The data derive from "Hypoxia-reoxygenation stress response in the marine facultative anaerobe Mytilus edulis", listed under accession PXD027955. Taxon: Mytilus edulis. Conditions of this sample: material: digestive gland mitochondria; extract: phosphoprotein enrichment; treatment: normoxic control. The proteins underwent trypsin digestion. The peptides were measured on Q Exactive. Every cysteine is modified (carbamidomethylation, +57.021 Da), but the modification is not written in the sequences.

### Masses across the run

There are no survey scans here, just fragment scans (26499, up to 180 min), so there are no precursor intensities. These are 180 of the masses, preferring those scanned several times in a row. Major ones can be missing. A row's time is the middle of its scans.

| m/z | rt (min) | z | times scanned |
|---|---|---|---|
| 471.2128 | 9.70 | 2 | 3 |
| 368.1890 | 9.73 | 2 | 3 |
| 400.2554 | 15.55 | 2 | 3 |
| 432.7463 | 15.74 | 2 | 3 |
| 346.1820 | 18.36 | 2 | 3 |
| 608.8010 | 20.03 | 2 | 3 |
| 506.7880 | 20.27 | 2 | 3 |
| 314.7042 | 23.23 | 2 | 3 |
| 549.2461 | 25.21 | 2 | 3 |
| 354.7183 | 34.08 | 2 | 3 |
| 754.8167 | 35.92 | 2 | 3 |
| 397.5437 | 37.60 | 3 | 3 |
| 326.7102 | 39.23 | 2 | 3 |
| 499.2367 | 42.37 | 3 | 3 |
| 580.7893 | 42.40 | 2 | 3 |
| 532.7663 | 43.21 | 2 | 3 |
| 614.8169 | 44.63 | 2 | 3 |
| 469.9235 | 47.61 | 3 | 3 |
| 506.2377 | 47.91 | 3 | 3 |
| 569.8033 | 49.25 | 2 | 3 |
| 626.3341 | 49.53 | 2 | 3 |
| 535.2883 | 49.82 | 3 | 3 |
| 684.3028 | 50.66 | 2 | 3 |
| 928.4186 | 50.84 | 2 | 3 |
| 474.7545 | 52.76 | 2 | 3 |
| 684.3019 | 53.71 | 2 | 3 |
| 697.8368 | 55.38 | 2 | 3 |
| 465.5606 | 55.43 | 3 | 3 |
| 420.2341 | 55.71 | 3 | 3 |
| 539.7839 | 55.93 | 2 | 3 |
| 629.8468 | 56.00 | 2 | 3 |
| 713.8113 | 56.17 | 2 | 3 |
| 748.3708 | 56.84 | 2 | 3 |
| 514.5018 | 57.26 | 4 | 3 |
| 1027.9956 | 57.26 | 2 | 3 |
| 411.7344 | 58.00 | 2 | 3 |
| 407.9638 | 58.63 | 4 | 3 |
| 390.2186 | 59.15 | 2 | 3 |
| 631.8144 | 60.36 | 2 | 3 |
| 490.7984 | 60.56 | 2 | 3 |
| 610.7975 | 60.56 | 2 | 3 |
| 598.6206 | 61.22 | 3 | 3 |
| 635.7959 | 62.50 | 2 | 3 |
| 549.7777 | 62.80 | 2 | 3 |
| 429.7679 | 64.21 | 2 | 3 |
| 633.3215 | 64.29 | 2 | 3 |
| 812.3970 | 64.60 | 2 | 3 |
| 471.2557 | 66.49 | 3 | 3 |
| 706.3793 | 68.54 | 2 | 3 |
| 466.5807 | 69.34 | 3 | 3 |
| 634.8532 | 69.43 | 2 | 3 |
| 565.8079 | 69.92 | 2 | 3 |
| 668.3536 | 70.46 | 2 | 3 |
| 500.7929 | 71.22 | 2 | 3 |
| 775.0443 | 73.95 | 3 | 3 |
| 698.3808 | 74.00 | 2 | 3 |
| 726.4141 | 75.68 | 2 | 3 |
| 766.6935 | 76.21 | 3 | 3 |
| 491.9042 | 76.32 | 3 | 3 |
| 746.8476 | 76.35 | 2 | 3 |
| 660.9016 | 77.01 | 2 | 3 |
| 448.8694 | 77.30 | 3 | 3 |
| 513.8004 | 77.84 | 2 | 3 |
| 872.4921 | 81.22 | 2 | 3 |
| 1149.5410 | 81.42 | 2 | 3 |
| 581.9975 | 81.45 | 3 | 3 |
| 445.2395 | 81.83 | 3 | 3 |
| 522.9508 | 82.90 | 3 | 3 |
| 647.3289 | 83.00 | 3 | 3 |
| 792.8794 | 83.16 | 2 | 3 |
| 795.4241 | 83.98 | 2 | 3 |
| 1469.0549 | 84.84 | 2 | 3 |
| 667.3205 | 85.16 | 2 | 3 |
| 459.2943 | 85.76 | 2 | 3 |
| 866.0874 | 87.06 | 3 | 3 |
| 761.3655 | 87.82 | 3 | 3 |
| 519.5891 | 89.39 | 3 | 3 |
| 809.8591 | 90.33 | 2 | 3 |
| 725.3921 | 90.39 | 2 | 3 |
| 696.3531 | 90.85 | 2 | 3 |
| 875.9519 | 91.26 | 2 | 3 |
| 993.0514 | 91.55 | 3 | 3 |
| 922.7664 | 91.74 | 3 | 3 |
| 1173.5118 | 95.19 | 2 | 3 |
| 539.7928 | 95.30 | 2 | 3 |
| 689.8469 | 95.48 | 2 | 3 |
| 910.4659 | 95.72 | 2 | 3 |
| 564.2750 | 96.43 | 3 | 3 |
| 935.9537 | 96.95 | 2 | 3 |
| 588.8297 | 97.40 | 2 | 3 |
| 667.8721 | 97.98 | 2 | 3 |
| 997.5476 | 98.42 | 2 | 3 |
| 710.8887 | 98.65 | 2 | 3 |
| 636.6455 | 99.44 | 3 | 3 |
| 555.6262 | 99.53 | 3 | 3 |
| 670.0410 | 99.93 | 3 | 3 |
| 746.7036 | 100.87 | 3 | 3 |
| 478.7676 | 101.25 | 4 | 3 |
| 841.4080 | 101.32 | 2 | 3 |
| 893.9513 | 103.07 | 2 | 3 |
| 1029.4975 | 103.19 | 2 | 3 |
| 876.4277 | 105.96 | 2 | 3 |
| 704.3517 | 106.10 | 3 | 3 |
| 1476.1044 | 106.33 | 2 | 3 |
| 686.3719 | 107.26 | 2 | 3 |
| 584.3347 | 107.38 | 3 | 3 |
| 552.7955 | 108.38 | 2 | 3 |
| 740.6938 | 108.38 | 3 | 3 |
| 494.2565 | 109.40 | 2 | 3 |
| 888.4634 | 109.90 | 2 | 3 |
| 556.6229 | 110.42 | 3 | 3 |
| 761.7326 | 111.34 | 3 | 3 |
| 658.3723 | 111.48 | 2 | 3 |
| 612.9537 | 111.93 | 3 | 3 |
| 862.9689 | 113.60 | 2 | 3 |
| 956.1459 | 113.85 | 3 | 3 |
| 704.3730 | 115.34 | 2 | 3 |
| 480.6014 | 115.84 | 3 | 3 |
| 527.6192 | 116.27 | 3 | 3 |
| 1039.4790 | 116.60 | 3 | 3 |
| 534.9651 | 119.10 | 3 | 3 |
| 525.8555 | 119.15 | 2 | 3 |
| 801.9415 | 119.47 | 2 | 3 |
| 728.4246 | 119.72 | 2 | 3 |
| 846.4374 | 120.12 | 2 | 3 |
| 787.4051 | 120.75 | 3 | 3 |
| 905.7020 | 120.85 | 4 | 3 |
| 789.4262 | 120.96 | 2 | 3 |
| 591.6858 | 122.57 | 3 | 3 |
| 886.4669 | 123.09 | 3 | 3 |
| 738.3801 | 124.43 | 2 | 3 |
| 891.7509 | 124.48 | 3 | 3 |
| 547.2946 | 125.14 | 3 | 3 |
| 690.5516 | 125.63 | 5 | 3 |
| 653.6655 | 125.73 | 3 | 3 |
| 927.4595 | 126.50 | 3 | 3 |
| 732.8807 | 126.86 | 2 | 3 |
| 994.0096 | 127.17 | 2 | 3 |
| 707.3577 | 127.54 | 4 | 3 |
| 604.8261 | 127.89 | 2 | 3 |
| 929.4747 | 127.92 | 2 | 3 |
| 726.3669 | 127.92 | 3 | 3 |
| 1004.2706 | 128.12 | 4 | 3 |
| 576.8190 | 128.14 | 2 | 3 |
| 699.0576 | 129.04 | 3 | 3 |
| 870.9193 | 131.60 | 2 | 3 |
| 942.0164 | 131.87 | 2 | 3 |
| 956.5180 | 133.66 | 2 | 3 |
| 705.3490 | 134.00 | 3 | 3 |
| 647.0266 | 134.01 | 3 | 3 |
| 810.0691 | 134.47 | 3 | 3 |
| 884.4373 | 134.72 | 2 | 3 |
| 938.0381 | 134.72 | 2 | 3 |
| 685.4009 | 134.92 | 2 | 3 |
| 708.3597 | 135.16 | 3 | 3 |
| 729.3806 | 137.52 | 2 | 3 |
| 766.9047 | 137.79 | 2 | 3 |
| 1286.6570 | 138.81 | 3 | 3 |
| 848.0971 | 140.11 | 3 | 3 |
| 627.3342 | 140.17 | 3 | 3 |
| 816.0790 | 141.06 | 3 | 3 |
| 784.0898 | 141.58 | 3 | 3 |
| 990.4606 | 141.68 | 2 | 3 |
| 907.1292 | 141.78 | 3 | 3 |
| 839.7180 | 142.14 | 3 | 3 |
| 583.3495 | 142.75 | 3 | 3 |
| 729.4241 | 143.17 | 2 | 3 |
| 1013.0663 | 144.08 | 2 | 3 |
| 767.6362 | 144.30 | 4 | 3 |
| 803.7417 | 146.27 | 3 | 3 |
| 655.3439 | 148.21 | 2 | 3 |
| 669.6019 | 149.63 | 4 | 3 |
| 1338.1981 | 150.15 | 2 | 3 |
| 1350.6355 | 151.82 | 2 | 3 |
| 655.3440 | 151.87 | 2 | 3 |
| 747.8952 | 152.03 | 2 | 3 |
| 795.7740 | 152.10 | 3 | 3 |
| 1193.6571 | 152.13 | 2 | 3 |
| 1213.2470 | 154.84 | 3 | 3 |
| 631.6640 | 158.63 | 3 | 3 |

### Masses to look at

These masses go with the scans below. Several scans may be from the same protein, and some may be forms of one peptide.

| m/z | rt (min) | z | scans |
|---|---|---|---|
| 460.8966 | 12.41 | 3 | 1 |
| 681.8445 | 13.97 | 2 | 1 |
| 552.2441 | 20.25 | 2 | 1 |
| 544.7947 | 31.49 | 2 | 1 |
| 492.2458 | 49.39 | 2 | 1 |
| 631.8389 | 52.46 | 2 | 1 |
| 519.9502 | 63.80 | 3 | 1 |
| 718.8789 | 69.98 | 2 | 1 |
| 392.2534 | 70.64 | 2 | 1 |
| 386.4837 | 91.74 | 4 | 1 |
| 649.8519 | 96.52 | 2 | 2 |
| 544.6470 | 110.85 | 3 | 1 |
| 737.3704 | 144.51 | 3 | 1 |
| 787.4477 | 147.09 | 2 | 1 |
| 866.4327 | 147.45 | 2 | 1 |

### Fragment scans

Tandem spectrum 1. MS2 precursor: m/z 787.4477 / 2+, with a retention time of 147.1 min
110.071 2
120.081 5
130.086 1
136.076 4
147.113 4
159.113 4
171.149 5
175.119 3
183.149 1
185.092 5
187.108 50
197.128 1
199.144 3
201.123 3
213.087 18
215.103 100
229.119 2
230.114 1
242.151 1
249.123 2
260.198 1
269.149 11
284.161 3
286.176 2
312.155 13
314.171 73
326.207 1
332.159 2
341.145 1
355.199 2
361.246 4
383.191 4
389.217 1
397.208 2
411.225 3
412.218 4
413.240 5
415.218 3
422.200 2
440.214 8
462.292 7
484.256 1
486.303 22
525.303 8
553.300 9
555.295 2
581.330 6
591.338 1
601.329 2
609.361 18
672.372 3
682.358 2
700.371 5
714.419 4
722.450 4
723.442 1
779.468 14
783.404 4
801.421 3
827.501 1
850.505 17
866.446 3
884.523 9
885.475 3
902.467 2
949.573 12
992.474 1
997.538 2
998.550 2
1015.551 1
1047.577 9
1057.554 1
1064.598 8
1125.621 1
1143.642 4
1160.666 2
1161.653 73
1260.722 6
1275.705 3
Interpreted peaks: y1 147.113; y2 260.198; y3 361.246; y4 462.292; y5 609.361; y6 722.450; y7 779.468; y8 850.505; y9 949.573; y10 1064.598; y11 1161.653; y11 2+ 581.330; y12 1260.722; b2 215.103; b3 314.171; b4 413.240; y1-NH3 130.086; y10-NH3 1047.577; y11-H2O 1143.642; a2 187.108; a3 286.176; int. VV-CO 171.149; int. PD-CO 185.092; int. VP 197.128; int. VV 199.144; int. PD 213.087; int. AGI 242.151; int. FT 249.123; int. VPD 312.155; int. PDVA 383.191; int. AGIF 389.217; int. VVPD 411.225; int. PDVAG 440.214; int. PDVAGI 553.300; immonium F 120.081
Top hit: DVVVPDVAGIFTTLK (0.99)
Source protein: TMEM70 (MEDL_29735, A0A8S3SGC2)

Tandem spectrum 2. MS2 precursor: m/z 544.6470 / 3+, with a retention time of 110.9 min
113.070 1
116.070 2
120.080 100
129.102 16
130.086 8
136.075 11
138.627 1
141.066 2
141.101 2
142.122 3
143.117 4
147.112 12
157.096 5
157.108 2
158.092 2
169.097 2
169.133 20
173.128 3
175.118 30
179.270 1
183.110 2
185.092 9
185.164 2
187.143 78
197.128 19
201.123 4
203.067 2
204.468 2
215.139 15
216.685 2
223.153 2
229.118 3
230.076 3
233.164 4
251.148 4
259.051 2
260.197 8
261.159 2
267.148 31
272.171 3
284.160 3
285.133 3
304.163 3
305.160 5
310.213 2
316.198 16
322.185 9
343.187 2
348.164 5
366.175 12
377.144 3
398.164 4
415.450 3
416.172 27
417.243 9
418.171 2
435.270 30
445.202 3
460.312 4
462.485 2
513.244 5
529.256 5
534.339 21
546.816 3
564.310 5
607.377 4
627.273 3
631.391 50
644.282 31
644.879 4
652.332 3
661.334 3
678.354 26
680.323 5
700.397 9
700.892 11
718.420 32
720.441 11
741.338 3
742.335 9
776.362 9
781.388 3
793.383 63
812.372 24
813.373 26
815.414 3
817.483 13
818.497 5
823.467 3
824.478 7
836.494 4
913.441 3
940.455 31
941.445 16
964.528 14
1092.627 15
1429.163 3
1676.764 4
Interpreted peaks: y1 147.112; y2 260.197; y3 2+ 187.143; y4 460.312; y5 607.377; y8 964.528; y9 1092.627; y9 2+ 546.816; y11 2+ 644.879; b2 215.139; y1-H2O 129.102; y1-NH3 130.086; y7-H2O 817.483; y12-H2O 2+ 700.397; y12-NH3 2+ 700.892; b2-H2O 197.128; b12-NH3 2+ 678.354; immonium F 120.080
Top hit: TIEPVKEDLFSLIK (0.99)
Source protein: MAO (MEDL_9310, A0A8S3QDR5)

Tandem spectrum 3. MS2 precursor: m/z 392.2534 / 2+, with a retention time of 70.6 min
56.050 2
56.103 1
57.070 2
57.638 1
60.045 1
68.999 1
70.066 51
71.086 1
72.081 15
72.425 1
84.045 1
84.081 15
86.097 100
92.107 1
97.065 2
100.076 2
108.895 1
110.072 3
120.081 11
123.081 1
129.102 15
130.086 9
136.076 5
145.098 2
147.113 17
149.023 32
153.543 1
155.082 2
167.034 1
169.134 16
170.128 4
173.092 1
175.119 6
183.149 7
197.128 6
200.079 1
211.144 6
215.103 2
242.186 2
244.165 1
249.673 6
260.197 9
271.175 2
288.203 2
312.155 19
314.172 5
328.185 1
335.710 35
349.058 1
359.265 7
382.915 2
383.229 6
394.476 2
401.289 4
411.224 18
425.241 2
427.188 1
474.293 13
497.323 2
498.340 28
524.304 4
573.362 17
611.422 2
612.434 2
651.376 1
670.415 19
Interpreted peaks: y1 147.113; y2 260.197; y3 359.265; y4 474.293; y5 573.362; y6 670.415; y6 2+ 335.710; b2 211.144; b4 425.241; b5 524.304; y1-H2O 129.102; y1-NH3 130.086; y2-H2O 242.186; a2 183.149; int. PV-CO 169.134; int. PV 197.128; int. VD 215.103; int. PVD 312.155; int. VDV 314.172; int. DVL 328.185; int. PVDV 411.224; immonium P 70.066; immonium V 72.081; immonium K-NH3 84.081; immonium L/I 86.097
Top hit: LPVDVLK (0.98)
Source protein: EPS15 (MEDL_4772, A0A8S3PZB6)

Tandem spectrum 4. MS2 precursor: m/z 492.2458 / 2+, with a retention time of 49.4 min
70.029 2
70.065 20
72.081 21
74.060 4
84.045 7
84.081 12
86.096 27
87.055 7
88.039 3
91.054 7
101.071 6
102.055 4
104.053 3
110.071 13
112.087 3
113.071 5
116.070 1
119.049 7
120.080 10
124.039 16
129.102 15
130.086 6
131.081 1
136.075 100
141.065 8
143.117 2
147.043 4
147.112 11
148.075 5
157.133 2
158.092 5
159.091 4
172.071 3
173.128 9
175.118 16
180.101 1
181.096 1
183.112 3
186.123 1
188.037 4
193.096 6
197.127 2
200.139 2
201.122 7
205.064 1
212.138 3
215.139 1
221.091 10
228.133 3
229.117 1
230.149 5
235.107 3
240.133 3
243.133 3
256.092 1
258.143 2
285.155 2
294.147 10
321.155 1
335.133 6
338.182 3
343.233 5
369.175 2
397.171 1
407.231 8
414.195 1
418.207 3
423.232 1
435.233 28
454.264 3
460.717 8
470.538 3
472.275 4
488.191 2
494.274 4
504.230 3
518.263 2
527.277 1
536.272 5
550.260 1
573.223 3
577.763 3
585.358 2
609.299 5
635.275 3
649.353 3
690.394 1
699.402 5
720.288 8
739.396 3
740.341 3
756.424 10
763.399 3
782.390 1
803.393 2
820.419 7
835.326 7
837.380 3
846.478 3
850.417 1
Interpreted peaks: y1 147.112; y2 294.147; y3 407.231; y4 536.272; y5 649.353; y6 763.399; y7 820.419; b2 221.091; b3 335.133; b7 837.380; y1-H2O 129.102; y1-NH3 130.086; y2-CH4SO 230.149; y3-CH4SO 343.233; y4-CH4SO 472.275; y4-H2O 518.263; y5-CH4SO 585.358; y6-CH4SO 699.402; y7-CH4SO 756.424; y7-NH3 803.393; a2 193.096; int. GNL 285.155; int. GNLE 414.195; immonium E-H2O 84.045; immonium K-NH3 84.081; immonium L/I 86.096; immonium N 87.055; immonium E 102.055; immonium M 104.053; immonium Y 136.075
Top hit: YGNLELM[+15.9949]K (0.99)
Source protein: MRPS35 (MEDL_56066, A0A8S3UMS9)

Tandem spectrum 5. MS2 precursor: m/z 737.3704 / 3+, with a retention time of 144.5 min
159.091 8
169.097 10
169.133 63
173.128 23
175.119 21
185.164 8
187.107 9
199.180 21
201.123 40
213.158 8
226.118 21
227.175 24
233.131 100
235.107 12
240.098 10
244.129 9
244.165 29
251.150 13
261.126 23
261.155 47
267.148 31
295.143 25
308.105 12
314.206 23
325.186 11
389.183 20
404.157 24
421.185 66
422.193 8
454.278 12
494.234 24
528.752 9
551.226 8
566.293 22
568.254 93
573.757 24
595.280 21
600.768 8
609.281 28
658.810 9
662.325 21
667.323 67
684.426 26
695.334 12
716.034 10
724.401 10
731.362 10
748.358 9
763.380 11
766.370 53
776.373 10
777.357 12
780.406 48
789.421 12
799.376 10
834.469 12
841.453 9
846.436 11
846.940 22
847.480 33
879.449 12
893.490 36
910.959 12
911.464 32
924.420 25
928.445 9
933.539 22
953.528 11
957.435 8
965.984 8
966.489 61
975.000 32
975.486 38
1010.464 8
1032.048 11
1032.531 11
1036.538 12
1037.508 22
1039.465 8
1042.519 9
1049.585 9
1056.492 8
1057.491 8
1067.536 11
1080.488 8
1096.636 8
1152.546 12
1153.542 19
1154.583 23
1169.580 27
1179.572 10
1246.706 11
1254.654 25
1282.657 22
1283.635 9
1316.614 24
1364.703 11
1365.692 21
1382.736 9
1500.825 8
Interpreted peaks: y2 261.155; y3 421.185; y4 568.254; y5 667.323; y6 780.406; y7 893.490; y12 2+ 724.401; y14 2+ 846.436; y15 2+ 910.959; y16 2+ 975.000; b2 261.126; b3 389.183; b9 2+ 573.757; b10 2+ 609.281; b11 1316.614; b11 2+ 658.810; y2-NH3 244.129; y3-NH3 404.157; y4-NH3 551.226; y6-NH3 763.380; y16-NH3 2+ 966.489; b3-CH4SO 325.186; b10-CH4SO 1153.542; b10-NH3 2+ 600.768; b12-CH4SO 1365.692; a2 233.131; prec-NH3 3+ 731.362; y14 2+ iso1 846.940; y15 2+ iso1 911.464
Top hit: M[+15.9949]LQEDELRDAVLLVFCNK selected as M+1 (0.99)
Source protein: ADP-ribosylation factor (MEDL_42377, A0A8S3TKM9)

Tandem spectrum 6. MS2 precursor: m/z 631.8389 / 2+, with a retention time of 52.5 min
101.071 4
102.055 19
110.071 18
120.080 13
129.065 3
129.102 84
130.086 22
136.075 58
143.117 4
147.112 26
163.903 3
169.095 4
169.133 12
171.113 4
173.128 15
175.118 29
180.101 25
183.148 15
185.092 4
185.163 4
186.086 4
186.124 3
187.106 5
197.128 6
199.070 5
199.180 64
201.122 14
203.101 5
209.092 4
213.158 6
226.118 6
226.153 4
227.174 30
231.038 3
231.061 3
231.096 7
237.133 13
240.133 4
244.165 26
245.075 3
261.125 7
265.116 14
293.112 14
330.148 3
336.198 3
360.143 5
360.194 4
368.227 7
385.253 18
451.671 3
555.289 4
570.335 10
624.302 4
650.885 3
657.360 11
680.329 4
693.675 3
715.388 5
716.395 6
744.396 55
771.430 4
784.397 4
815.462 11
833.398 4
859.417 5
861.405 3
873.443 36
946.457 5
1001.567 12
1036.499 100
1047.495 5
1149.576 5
Interpreted peaks: y1 175.118; y3 385.253; y5 570.335; y6 657.360; y7 744.396; y8 873.443; y9 1036.499; y10 1149.576; b2 227.174; y3-NH3 368.227; b8-NH3 861.405; a2 199.180; int. GQ 186.086; int. QP 226.118; int. YE-CO 265.116; int. YE 293.112; immonium Q 101.071; immonium E 102.055; immonium Y 136.075
Top hit: IIYESSGQPIR (0.99)
Source protein: STARD3 (MEDL_2537, A0A8S3PTJ2)

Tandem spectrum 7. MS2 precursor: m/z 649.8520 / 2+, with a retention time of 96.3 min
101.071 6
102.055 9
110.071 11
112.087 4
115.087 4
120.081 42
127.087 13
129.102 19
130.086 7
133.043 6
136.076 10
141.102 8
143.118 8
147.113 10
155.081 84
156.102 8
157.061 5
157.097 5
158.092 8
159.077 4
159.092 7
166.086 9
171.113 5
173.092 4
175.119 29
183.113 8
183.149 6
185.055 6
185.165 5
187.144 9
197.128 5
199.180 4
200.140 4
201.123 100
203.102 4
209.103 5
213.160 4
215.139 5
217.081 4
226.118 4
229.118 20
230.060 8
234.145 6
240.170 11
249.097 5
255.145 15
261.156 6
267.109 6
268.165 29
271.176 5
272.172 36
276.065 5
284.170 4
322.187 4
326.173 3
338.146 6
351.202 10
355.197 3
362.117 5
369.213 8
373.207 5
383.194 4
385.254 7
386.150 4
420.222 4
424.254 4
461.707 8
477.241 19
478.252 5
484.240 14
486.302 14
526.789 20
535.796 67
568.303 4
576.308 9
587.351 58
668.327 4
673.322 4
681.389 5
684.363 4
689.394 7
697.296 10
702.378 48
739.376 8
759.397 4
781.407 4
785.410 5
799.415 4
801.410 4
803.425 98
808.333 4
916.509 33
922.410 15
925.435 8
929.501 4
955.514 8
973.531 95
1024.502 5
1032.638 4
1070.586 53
Interpreted peaks: y1 175.119; y2 272.172; y3 385.254; y4 486.302; y5 587.351; y6 702.378; y7 803.425; y8 916.509; y9 973.531; y10 1070.586; y10 2+ 535.796; b2 229.118; b3 326.173; b4 383.194; y1-NH3 158.092; y2-NH3 255.145; y6-H2O 684.363; y7-H2O 785.410; y9-H2O 955.514; y10-H2O 2+ 526.789; a2 201.123; a4 355.197; int. PG-CO 127.087; int. GL-CO 143.118; int. PG 155.081; int. GL 171.113; int. LT-CO 187.144; int. LT-H2O 197.128; int. TT 203.102; int. LT 215.139; int. TD 217.081; int. IPG 268.165; int. PGLT 369.213; int. PGLTD 484.240; immonium R-NH3 112.087
Top hit: DIPGLTDTTIPR (0.99)
Source protein: 40S ribosomal protein S6 (MEDL_10260, A0A8S3QFE6)

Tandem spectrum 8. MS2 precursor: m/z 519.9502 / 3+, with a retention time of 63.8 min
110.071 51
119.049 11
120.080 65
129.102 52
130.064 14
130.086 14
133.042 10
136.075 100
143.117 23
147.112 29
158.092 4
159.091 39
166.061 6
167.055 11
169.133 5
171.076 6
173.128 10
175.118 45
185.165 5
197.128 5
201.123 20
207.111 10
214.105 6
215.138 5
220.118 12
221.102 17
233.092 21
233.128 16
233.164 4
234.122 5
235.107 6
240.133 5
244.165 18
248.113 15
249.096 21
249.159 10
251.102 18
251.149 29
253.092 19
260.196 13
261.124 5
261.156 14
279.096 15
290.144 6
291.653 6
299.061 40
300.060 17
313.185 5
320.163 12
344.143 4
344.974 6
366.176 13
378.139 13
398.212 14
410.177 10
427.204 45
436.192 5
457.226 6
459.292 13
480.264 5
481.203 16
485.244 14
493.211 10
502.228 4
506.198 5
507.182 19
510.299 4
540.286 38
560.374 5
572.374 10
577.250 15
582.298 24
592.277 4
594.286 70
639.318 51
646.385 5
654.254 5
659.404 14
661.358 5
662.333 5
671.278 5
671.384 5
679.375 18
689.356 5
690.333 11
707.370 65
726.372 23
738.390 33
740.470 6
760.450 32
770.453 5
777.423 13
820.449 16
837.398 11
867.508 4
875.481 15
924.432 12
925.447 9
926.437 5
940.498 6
Interpreted peaks: y1 147.112; y2 261.156; y3 398.212; y4 485.244; y5 582.298; y5 2+ 291.653; y6 639.318; y6 2+ 320.163; y7 738.390; b2 251.149; b3 366.176; b4 2+ 240.133; b5 594.286; b6 707.370; b7 820.449; y1-H2O 129.102; y1-NH3 130.086; y4-H2O 2+ 234.122; b6-H2O 689.356; a6 679.375; int. DLD 344.143; int. PSHN 436.192; int. DLDI 457.226; int. HDLD 481.203; immonium H 110.071
Top hit: LHDLDIIVGPSHNK (0.99)
Source protein: Fucolectin tachylectin-4 pentraxin-1 domain-containing protein (MEDL_59657, A0A8S3V283)

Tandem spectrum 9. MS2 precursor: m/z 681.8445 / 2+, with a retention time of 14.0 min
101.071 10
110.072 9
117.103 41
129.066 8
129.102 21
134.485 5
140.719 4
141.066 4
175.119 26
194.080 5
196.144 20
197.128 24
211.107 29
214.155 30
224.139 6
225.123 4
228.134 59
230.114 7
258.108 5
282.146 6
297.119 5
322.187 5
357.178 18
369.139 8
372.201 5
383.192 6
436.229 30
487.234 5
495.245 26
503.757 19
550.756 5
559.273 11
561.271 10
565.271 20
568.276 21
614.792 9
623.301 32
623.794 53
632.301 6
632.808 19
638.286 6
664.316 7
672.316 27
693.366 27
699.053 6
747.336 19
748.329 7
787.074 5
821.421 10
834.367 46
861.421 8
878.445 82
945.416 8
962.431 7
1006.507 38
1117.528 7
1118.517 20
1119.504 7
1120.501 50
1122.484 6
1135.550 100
Interpreted peaks: y1 175.119; y2 322.187; y3 436.229; y4 565.271; y5 693.366; y6 821.421; y7 878.445; y8 1006.507; y8 2+ 503.757; y9 1135.550; y9 2+ 568.276; y10 2+ 632.301; b2 228.134; b3 357.178; y7-NH3 861.421; y8-NH3 2+ 495.245; y9-H2O 1117.528; y9-NH3 1118.517; y9-H2O 2+ 559.273; y10-H2O 2+ 623.301; y10-NH3 2+ 623.794; b2-NH3 211.107; int. QE-CO 230.114; int. QE 258.108; immonium Q 101.071
Top hit: VQEQGQKENFR (0.99)
Source protein: MRPS35 (MEDL_56066, A0A8S3UMS9)

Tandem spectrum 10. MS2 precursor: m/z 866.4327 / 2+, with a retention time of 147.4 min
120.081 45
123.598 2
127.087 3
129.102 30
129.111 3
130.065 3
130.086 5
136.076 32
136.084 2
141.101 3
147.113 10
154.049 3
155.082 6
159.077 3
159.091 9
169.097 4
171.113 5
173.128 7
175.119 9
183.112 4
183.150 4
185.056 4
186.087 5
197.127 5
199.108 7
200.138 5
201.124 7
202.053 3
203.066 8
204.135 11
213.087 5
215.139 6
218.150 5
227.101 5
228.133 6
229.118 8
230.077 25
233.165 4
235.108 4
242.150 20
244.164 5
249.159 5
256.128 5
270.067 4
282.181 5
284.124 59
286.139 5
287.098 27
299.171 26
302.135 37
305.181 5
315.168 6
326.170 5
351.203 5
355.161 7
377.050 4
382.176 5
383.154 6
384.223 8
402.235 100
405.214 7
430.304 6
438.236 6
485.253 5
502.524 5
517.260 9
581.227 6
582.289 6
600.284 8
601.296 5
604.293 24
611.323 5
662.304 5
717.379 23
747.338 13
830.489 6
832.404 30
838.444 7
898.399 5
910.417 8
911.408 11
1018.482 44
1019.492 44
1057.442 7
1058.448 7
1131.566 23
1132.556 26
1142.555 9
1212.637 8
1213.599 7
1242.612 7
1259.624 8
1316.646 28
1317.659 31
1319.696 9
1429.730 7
Interpreted peaks: y1 147.113; y2 204.135; y3 305.181; y4 402.235; y5 517.260; y6 604.293; y7 717.379; y8 832.404; y9 1018.482; y10 1131.566; y11 1259.624; y12 1316.646; y13 1429.730; b2 203.066; b3 302.135; y1-H2O 129.102; y1-NH3 130.086; y4-H2O 384.223; b2-H2O 185.056; b3-H2O 284.124; b6-H2O 582.289; int. TG 159.077; int. LG 171.113; int. LS-CO 173.128; int. LS-H2O 183.112; int. GQ 186.087; int. PT 199.108; int. LS 201.124; int. DP 213.087; int. DL 229.118; int. QI 242.150; int. PTG 256.128; int. LGQ 299.171; int. GQIW 485.253; immonium W 159.091; y9 iso1 1019.492; y12 iso1 1317.659
Top hit: DSVLGQIWDLSDPTGK selected as M+1 (0.99)
Source protein: EPS15 (MEDL_4772, A0A8S3PZB6)

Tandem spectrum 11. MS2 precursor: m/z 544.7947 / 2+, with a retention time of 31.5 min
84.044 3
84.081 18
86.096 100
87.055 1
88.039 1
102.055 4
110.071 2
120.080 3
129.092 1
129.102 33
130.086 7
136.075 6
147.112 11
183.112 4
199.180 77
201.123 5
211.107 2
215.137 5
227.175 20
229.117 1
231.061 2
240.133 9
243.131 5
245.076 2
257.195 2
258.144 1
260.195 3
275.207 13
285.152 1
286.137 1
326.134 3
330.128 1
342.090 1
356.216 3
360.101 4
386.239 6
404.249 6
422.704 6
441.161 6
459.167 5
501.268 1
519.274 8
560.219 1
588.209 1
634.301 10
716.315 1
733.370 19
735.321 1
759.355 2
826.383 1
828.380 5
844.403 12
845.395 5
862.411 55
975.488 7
Interpreted peaks: y1 147.112; y2 275.207; y3 404.249; y4 519.274; y5 634.301; y6 733.370; y7 862.411; y8 975.488; b2 227.175; b3 356.216; y1-H2O 129.102; y1-NH3 130.086; y2-H2O 257.195; y3-H2O 386.239; y4-H2O 501.268; y7-H2O 844.403; y7-H2O 2+ 422.704; a2 199.180; int. EV-CO 201.123; int. EV-H2O 211.107; int. IE-CO 215.137; int. EV 229.117; int. DD 231.061; int. EK-H2O 240.133; int. IE 243.131; int. DE 245.076; int. EK 258.144; int. VDD 330.128; int. DDE-H2O 342.090; int. DDE 360.101; int. EVDD 459.167; immonium E-H2O 84.044; immonium K-NH3 84.081; immonium L/I 86.096; immonium D 88.039; immonium E 102.055
Top hit: LIEVDDEKK (0.99)
Source protein: 40S ribosomal protein S6 (MEDL_10260, A0A8S3QFE6)

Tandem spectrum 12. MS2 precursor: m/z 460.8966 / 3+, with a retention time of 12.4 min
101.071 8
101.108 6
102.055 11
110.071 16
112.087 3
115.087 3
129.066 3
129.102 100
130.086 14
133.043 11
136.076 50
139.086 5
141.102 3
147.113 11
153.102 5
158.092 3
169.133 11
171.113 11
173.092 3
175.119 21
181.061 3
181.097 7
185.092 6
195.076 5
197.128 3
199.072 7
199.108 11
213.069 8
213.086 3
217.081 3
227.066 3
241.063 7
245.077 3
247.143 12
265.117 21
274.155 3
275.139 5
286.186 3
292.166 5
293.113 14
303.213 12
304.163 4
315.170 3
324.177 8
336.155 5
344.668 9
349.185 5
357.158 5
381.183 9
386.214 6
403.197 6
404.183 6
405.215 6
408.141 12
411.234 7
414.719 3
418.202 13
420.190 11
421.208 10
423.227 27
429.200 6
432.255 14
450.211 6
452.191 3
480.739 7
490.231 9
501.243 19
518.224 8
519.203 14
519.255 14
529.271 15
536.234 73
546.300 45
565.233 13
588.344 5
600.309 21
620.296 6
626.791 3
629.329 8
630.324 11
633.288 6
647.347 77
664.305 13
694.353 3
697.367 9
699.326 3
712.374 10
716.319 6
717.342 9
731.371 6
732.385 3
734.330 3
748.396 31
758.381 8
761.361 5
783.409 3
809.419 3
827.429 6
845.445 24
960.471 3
Interpreted peaks: y1 147.113; y2 303.213; y3 432.255; y4 546.300; y5 647.347; y5 2+ 324.177; y6 748.396; y7 845.445; y7 2+ 423.227; y8 960.471; y8 2+ 480.739; y10 2+ 626.791; b2 292.166; b3 421.208; b4 536.234; b5 633.288; b6 734.330; y1-H2O 129.102; y1-NH3 130.086; y2-NH3 286.186; y4-NH3 529.271; y5-NH3 630.324; y5-H2O 2+ 315.170; y6-NH3 731.371; y7-H2O 827.429; b2-H2O 274.155; b2-NH3 275.139; b3-H2O 403.197; b3-NH3 404.183; b4-H2O 518.224; b4-NH3 519.203; b6-H2O 716.319; a1 101.108; int. PT-CO 171.113; int. PT-H2O 181.097; int. DP-CO 185.092; int. PT 199.108; int. DP 213.086; int. ED-CO 217.081; int. ED-H2O 227.066; int. ED 245.077; int. YE-CO 265.117; int. YE 293.113; int. YED 408.141; int. TNER 501.243; immonium E 102.055; immonium R-NH3 112.087; immonium Y 136.076
Top hit: KYEDPTTNERK (0.99)
Source protein: Single-stranded DNA-binding protein (MEDL_68606, A0A8S3VKU0)

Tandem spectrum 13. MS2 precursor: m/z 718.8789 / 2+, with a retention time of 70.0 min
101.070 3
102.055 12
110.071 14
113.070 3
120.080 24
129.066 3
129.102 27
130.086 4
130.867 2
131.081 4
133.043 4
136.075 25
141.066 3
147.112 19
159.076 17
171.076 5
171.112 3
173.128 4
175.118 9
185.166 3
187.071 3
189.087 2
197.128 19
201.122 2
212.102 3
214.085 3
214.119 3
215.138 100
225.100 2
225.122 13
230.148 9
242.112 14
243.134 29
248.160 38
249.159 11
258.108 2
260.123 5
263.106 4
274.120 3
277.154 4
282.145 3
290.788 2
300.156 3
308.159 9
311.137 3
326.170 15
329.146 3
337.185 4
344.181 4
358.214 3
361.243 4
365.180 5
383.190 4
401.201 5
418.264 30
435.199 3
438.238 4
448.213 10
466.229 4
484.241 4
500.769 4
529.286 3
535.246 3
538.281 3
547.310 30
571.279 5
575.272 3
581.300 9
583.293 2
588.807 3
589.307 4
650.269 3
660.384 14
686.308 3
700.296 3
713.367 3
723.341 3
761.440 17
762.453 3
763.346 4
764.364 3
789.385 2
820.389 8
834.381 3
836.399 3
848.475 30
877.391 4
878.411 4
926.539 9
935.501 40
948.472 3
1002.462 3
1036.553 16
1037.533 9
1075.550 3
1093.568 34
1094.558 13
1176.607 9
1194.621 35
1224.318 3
Interpreted peaks: no assignments
Top hit: not identified

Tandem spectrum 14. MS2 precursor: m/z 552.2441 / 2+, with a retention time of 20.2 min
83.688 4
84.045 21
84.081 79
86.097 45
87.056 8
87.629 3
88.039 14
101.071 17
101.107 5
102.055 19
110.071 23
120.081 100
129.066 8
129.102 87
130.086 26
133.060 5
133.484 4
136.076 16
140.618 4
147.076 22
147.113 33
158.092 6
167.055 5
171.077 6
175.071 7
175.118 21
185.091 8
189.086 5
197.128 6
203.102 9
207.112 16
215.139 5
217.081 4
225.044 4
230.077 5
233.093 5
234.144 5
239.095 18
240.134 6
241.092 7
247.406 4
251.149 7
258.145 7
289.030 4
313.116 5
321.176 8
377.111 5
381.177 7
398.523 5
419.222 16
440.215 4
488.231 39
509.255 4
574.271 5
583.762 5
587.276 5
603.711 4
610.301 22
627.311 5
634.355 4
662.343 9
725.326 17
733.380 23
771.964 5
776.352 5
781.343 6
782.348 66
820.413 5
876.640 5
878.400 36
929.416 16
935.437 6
Interpreted peaks: y1 147.113; y2 234.144; y3 321.176; y5 509.255; y6 610.301; y7 725.326; y8 782.348; y9 929.416; b2 175.071; y1-H2O 129.102; y1-NH3 130.086; a2 147.076; immonium K-NH3 84.081; immonium D 88.039; immonium K 101.107; immonium F 120.081
Top hit: SSFGDTSTSSK (0.99)
Source protein: EPS15 (MEDL_4772, A0A8S3PZB6)

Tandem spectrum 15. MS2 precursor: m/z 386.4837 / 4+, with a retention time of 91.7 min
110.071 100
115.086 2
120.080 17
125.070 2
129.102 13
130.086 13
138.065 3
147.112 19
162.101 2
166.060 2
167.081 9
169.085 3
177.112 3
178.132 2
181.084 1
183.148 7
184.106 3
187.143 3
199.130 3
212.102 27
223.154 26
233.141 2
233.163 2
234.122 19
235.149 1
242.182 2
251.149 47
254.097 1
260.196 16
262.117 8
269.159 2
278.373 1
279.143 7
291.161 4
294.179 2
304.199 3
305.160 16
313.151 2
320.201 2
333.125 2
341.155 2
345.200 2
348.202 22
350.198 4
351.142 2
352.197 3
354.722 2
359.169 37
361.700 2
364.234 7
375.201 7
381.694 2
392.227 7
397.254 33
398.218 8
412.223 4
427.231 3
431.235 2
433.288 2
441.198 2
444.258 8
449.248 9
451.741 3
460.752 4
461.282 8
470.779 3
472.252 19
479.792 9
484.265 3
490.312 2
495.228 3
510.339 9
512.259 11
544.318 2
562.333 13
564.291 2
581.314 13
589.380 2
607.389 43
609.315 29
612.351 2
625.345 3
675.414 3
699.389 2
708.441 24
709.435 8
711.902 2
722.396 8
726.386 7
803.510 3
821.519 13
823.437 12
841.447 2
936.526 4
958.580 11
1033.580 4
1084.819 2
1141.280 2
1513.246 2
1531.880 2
Interpreted peaks: y1 147.112; y2 260.196; y3 397.254; y3 2+ 199.130; y4 510.339; y5 607.389; y5 2+ 304.199; y6 708.441; y6 2+ 354.722; y7 821.519; y8 958.580; y8 2+ 479.792; y8 3+ 320.201; b4 472.252; b6 722.396; b6 2+ 361.700; b8 936.526; b9 1033.580; y1-H2O 129.102; y1-NH3 130.086; y7-H2O 803.510; a2 183.148; a4 444.258; int. PN-CO 184.106; int. PN 212.102; int. LH-CO 223.154; int. NF-CO 234.122; int. LH 251.149; int. NF 262.117; int. PIH 348.202; int. HLT 352.197; int. PNF 359.169; int. LHL 364.234; int. NFL 375.201; int. FLH 398.218; int. HLTP 449.248; int. PIHI 461.282; int. NFLH 512.259; int. PNFLH 609.315; immonium H 110.071; immonium F 120.080
Top hit: IPNFLHLTPIHIK (0.99)
Source protein: MRPS35 (MEDL_56066, A0A8S3UMS9)

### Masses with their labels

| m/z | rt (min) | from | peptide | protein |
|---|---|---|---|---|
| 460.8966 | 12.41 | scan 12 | KYEDPTTNERK | Single-stranded DNA-binding protein (A0A8S3VKU0) |
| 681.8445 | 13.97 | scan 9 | VQEQGQKENFR | MRPS35 (A0A8S3UMS9) |
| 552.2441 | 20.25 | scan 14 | SSFGDTSTSSK | EPS15 (A0A8S3PZB6) |
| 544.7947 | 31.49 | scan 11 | LIEVDDEKK | 40S ribosomal protein S6 (A0A8S3QFE6) |
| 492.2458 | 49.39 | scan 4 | YGNLELM[+15.9949]K | MRPS35 (A0A8S3UMS9) |
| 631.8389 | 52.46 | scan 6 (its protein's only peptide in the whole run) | IIYESSGQPIR | STARD3 (A0A8S3PTJ2) (rests on one peptide) |
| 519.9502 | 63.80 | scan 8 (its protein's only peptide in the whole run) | LHDLDIIVGPSHNK | Fucolectin tachylectin-4 pentraxin-1 domain-containing protein (A0A8S3V283) (rests on one peptide) |
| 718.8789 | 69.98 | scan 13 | unassigned | - |
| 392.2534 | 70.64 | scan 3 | LPVDVLK | EPS15 (A0A8S3PZB6) |
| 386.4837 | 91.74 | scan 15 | IPNFLHLTPIHIK | MRPS35 (A0A8S3UMS9) |
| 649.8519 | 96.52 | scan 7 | DIPGLTDTTIPR | 40S ribosomal protein S6 (A0A8S3QFE6) |
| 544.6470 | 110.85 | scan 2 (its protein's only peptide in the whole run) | TIEPVKEDLFSLIK | MAO (A0A8S3QDR5) (rests on one peptide) |
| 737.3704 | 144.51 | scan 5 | M[+15.9949]LQEDELRDAVLLVFCNK selected as M+1 | ADP-ribosylation factor (A0A8S3TKM9) |
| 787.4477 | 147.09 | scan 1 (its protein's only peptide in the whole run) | DVVVPDVAGIFTTLK | TMEM70 (A0A8S3SGC2) (rests on one peptide) |
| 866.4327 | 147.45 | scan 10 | DSVLGQIWDLSDPTGK selected as M+1 | EPS15 (A0A8S3PZB6) |

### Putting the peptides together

- Scans 3, 10 and 14: 3 peptides of EPS15 (MEDL_4772, A0A8S3PZB6). These scans cover residues 49-64, 161-167 and 662-672 of its 813 residues.
- Scans 4, 9 and 15: 3 peptides of MRPS35 (MEDL_56066, A0A8S3UMS9). These scans cover residues 31-41 and 116-136 of its 310 residues.
- Scans 7 and 11: 2 peptides of 40S ribosomal protein S6 (MEDL_10260, A0A8S3QFE6). These scans cover residues 15-23 and 120-131 of its 242 residues.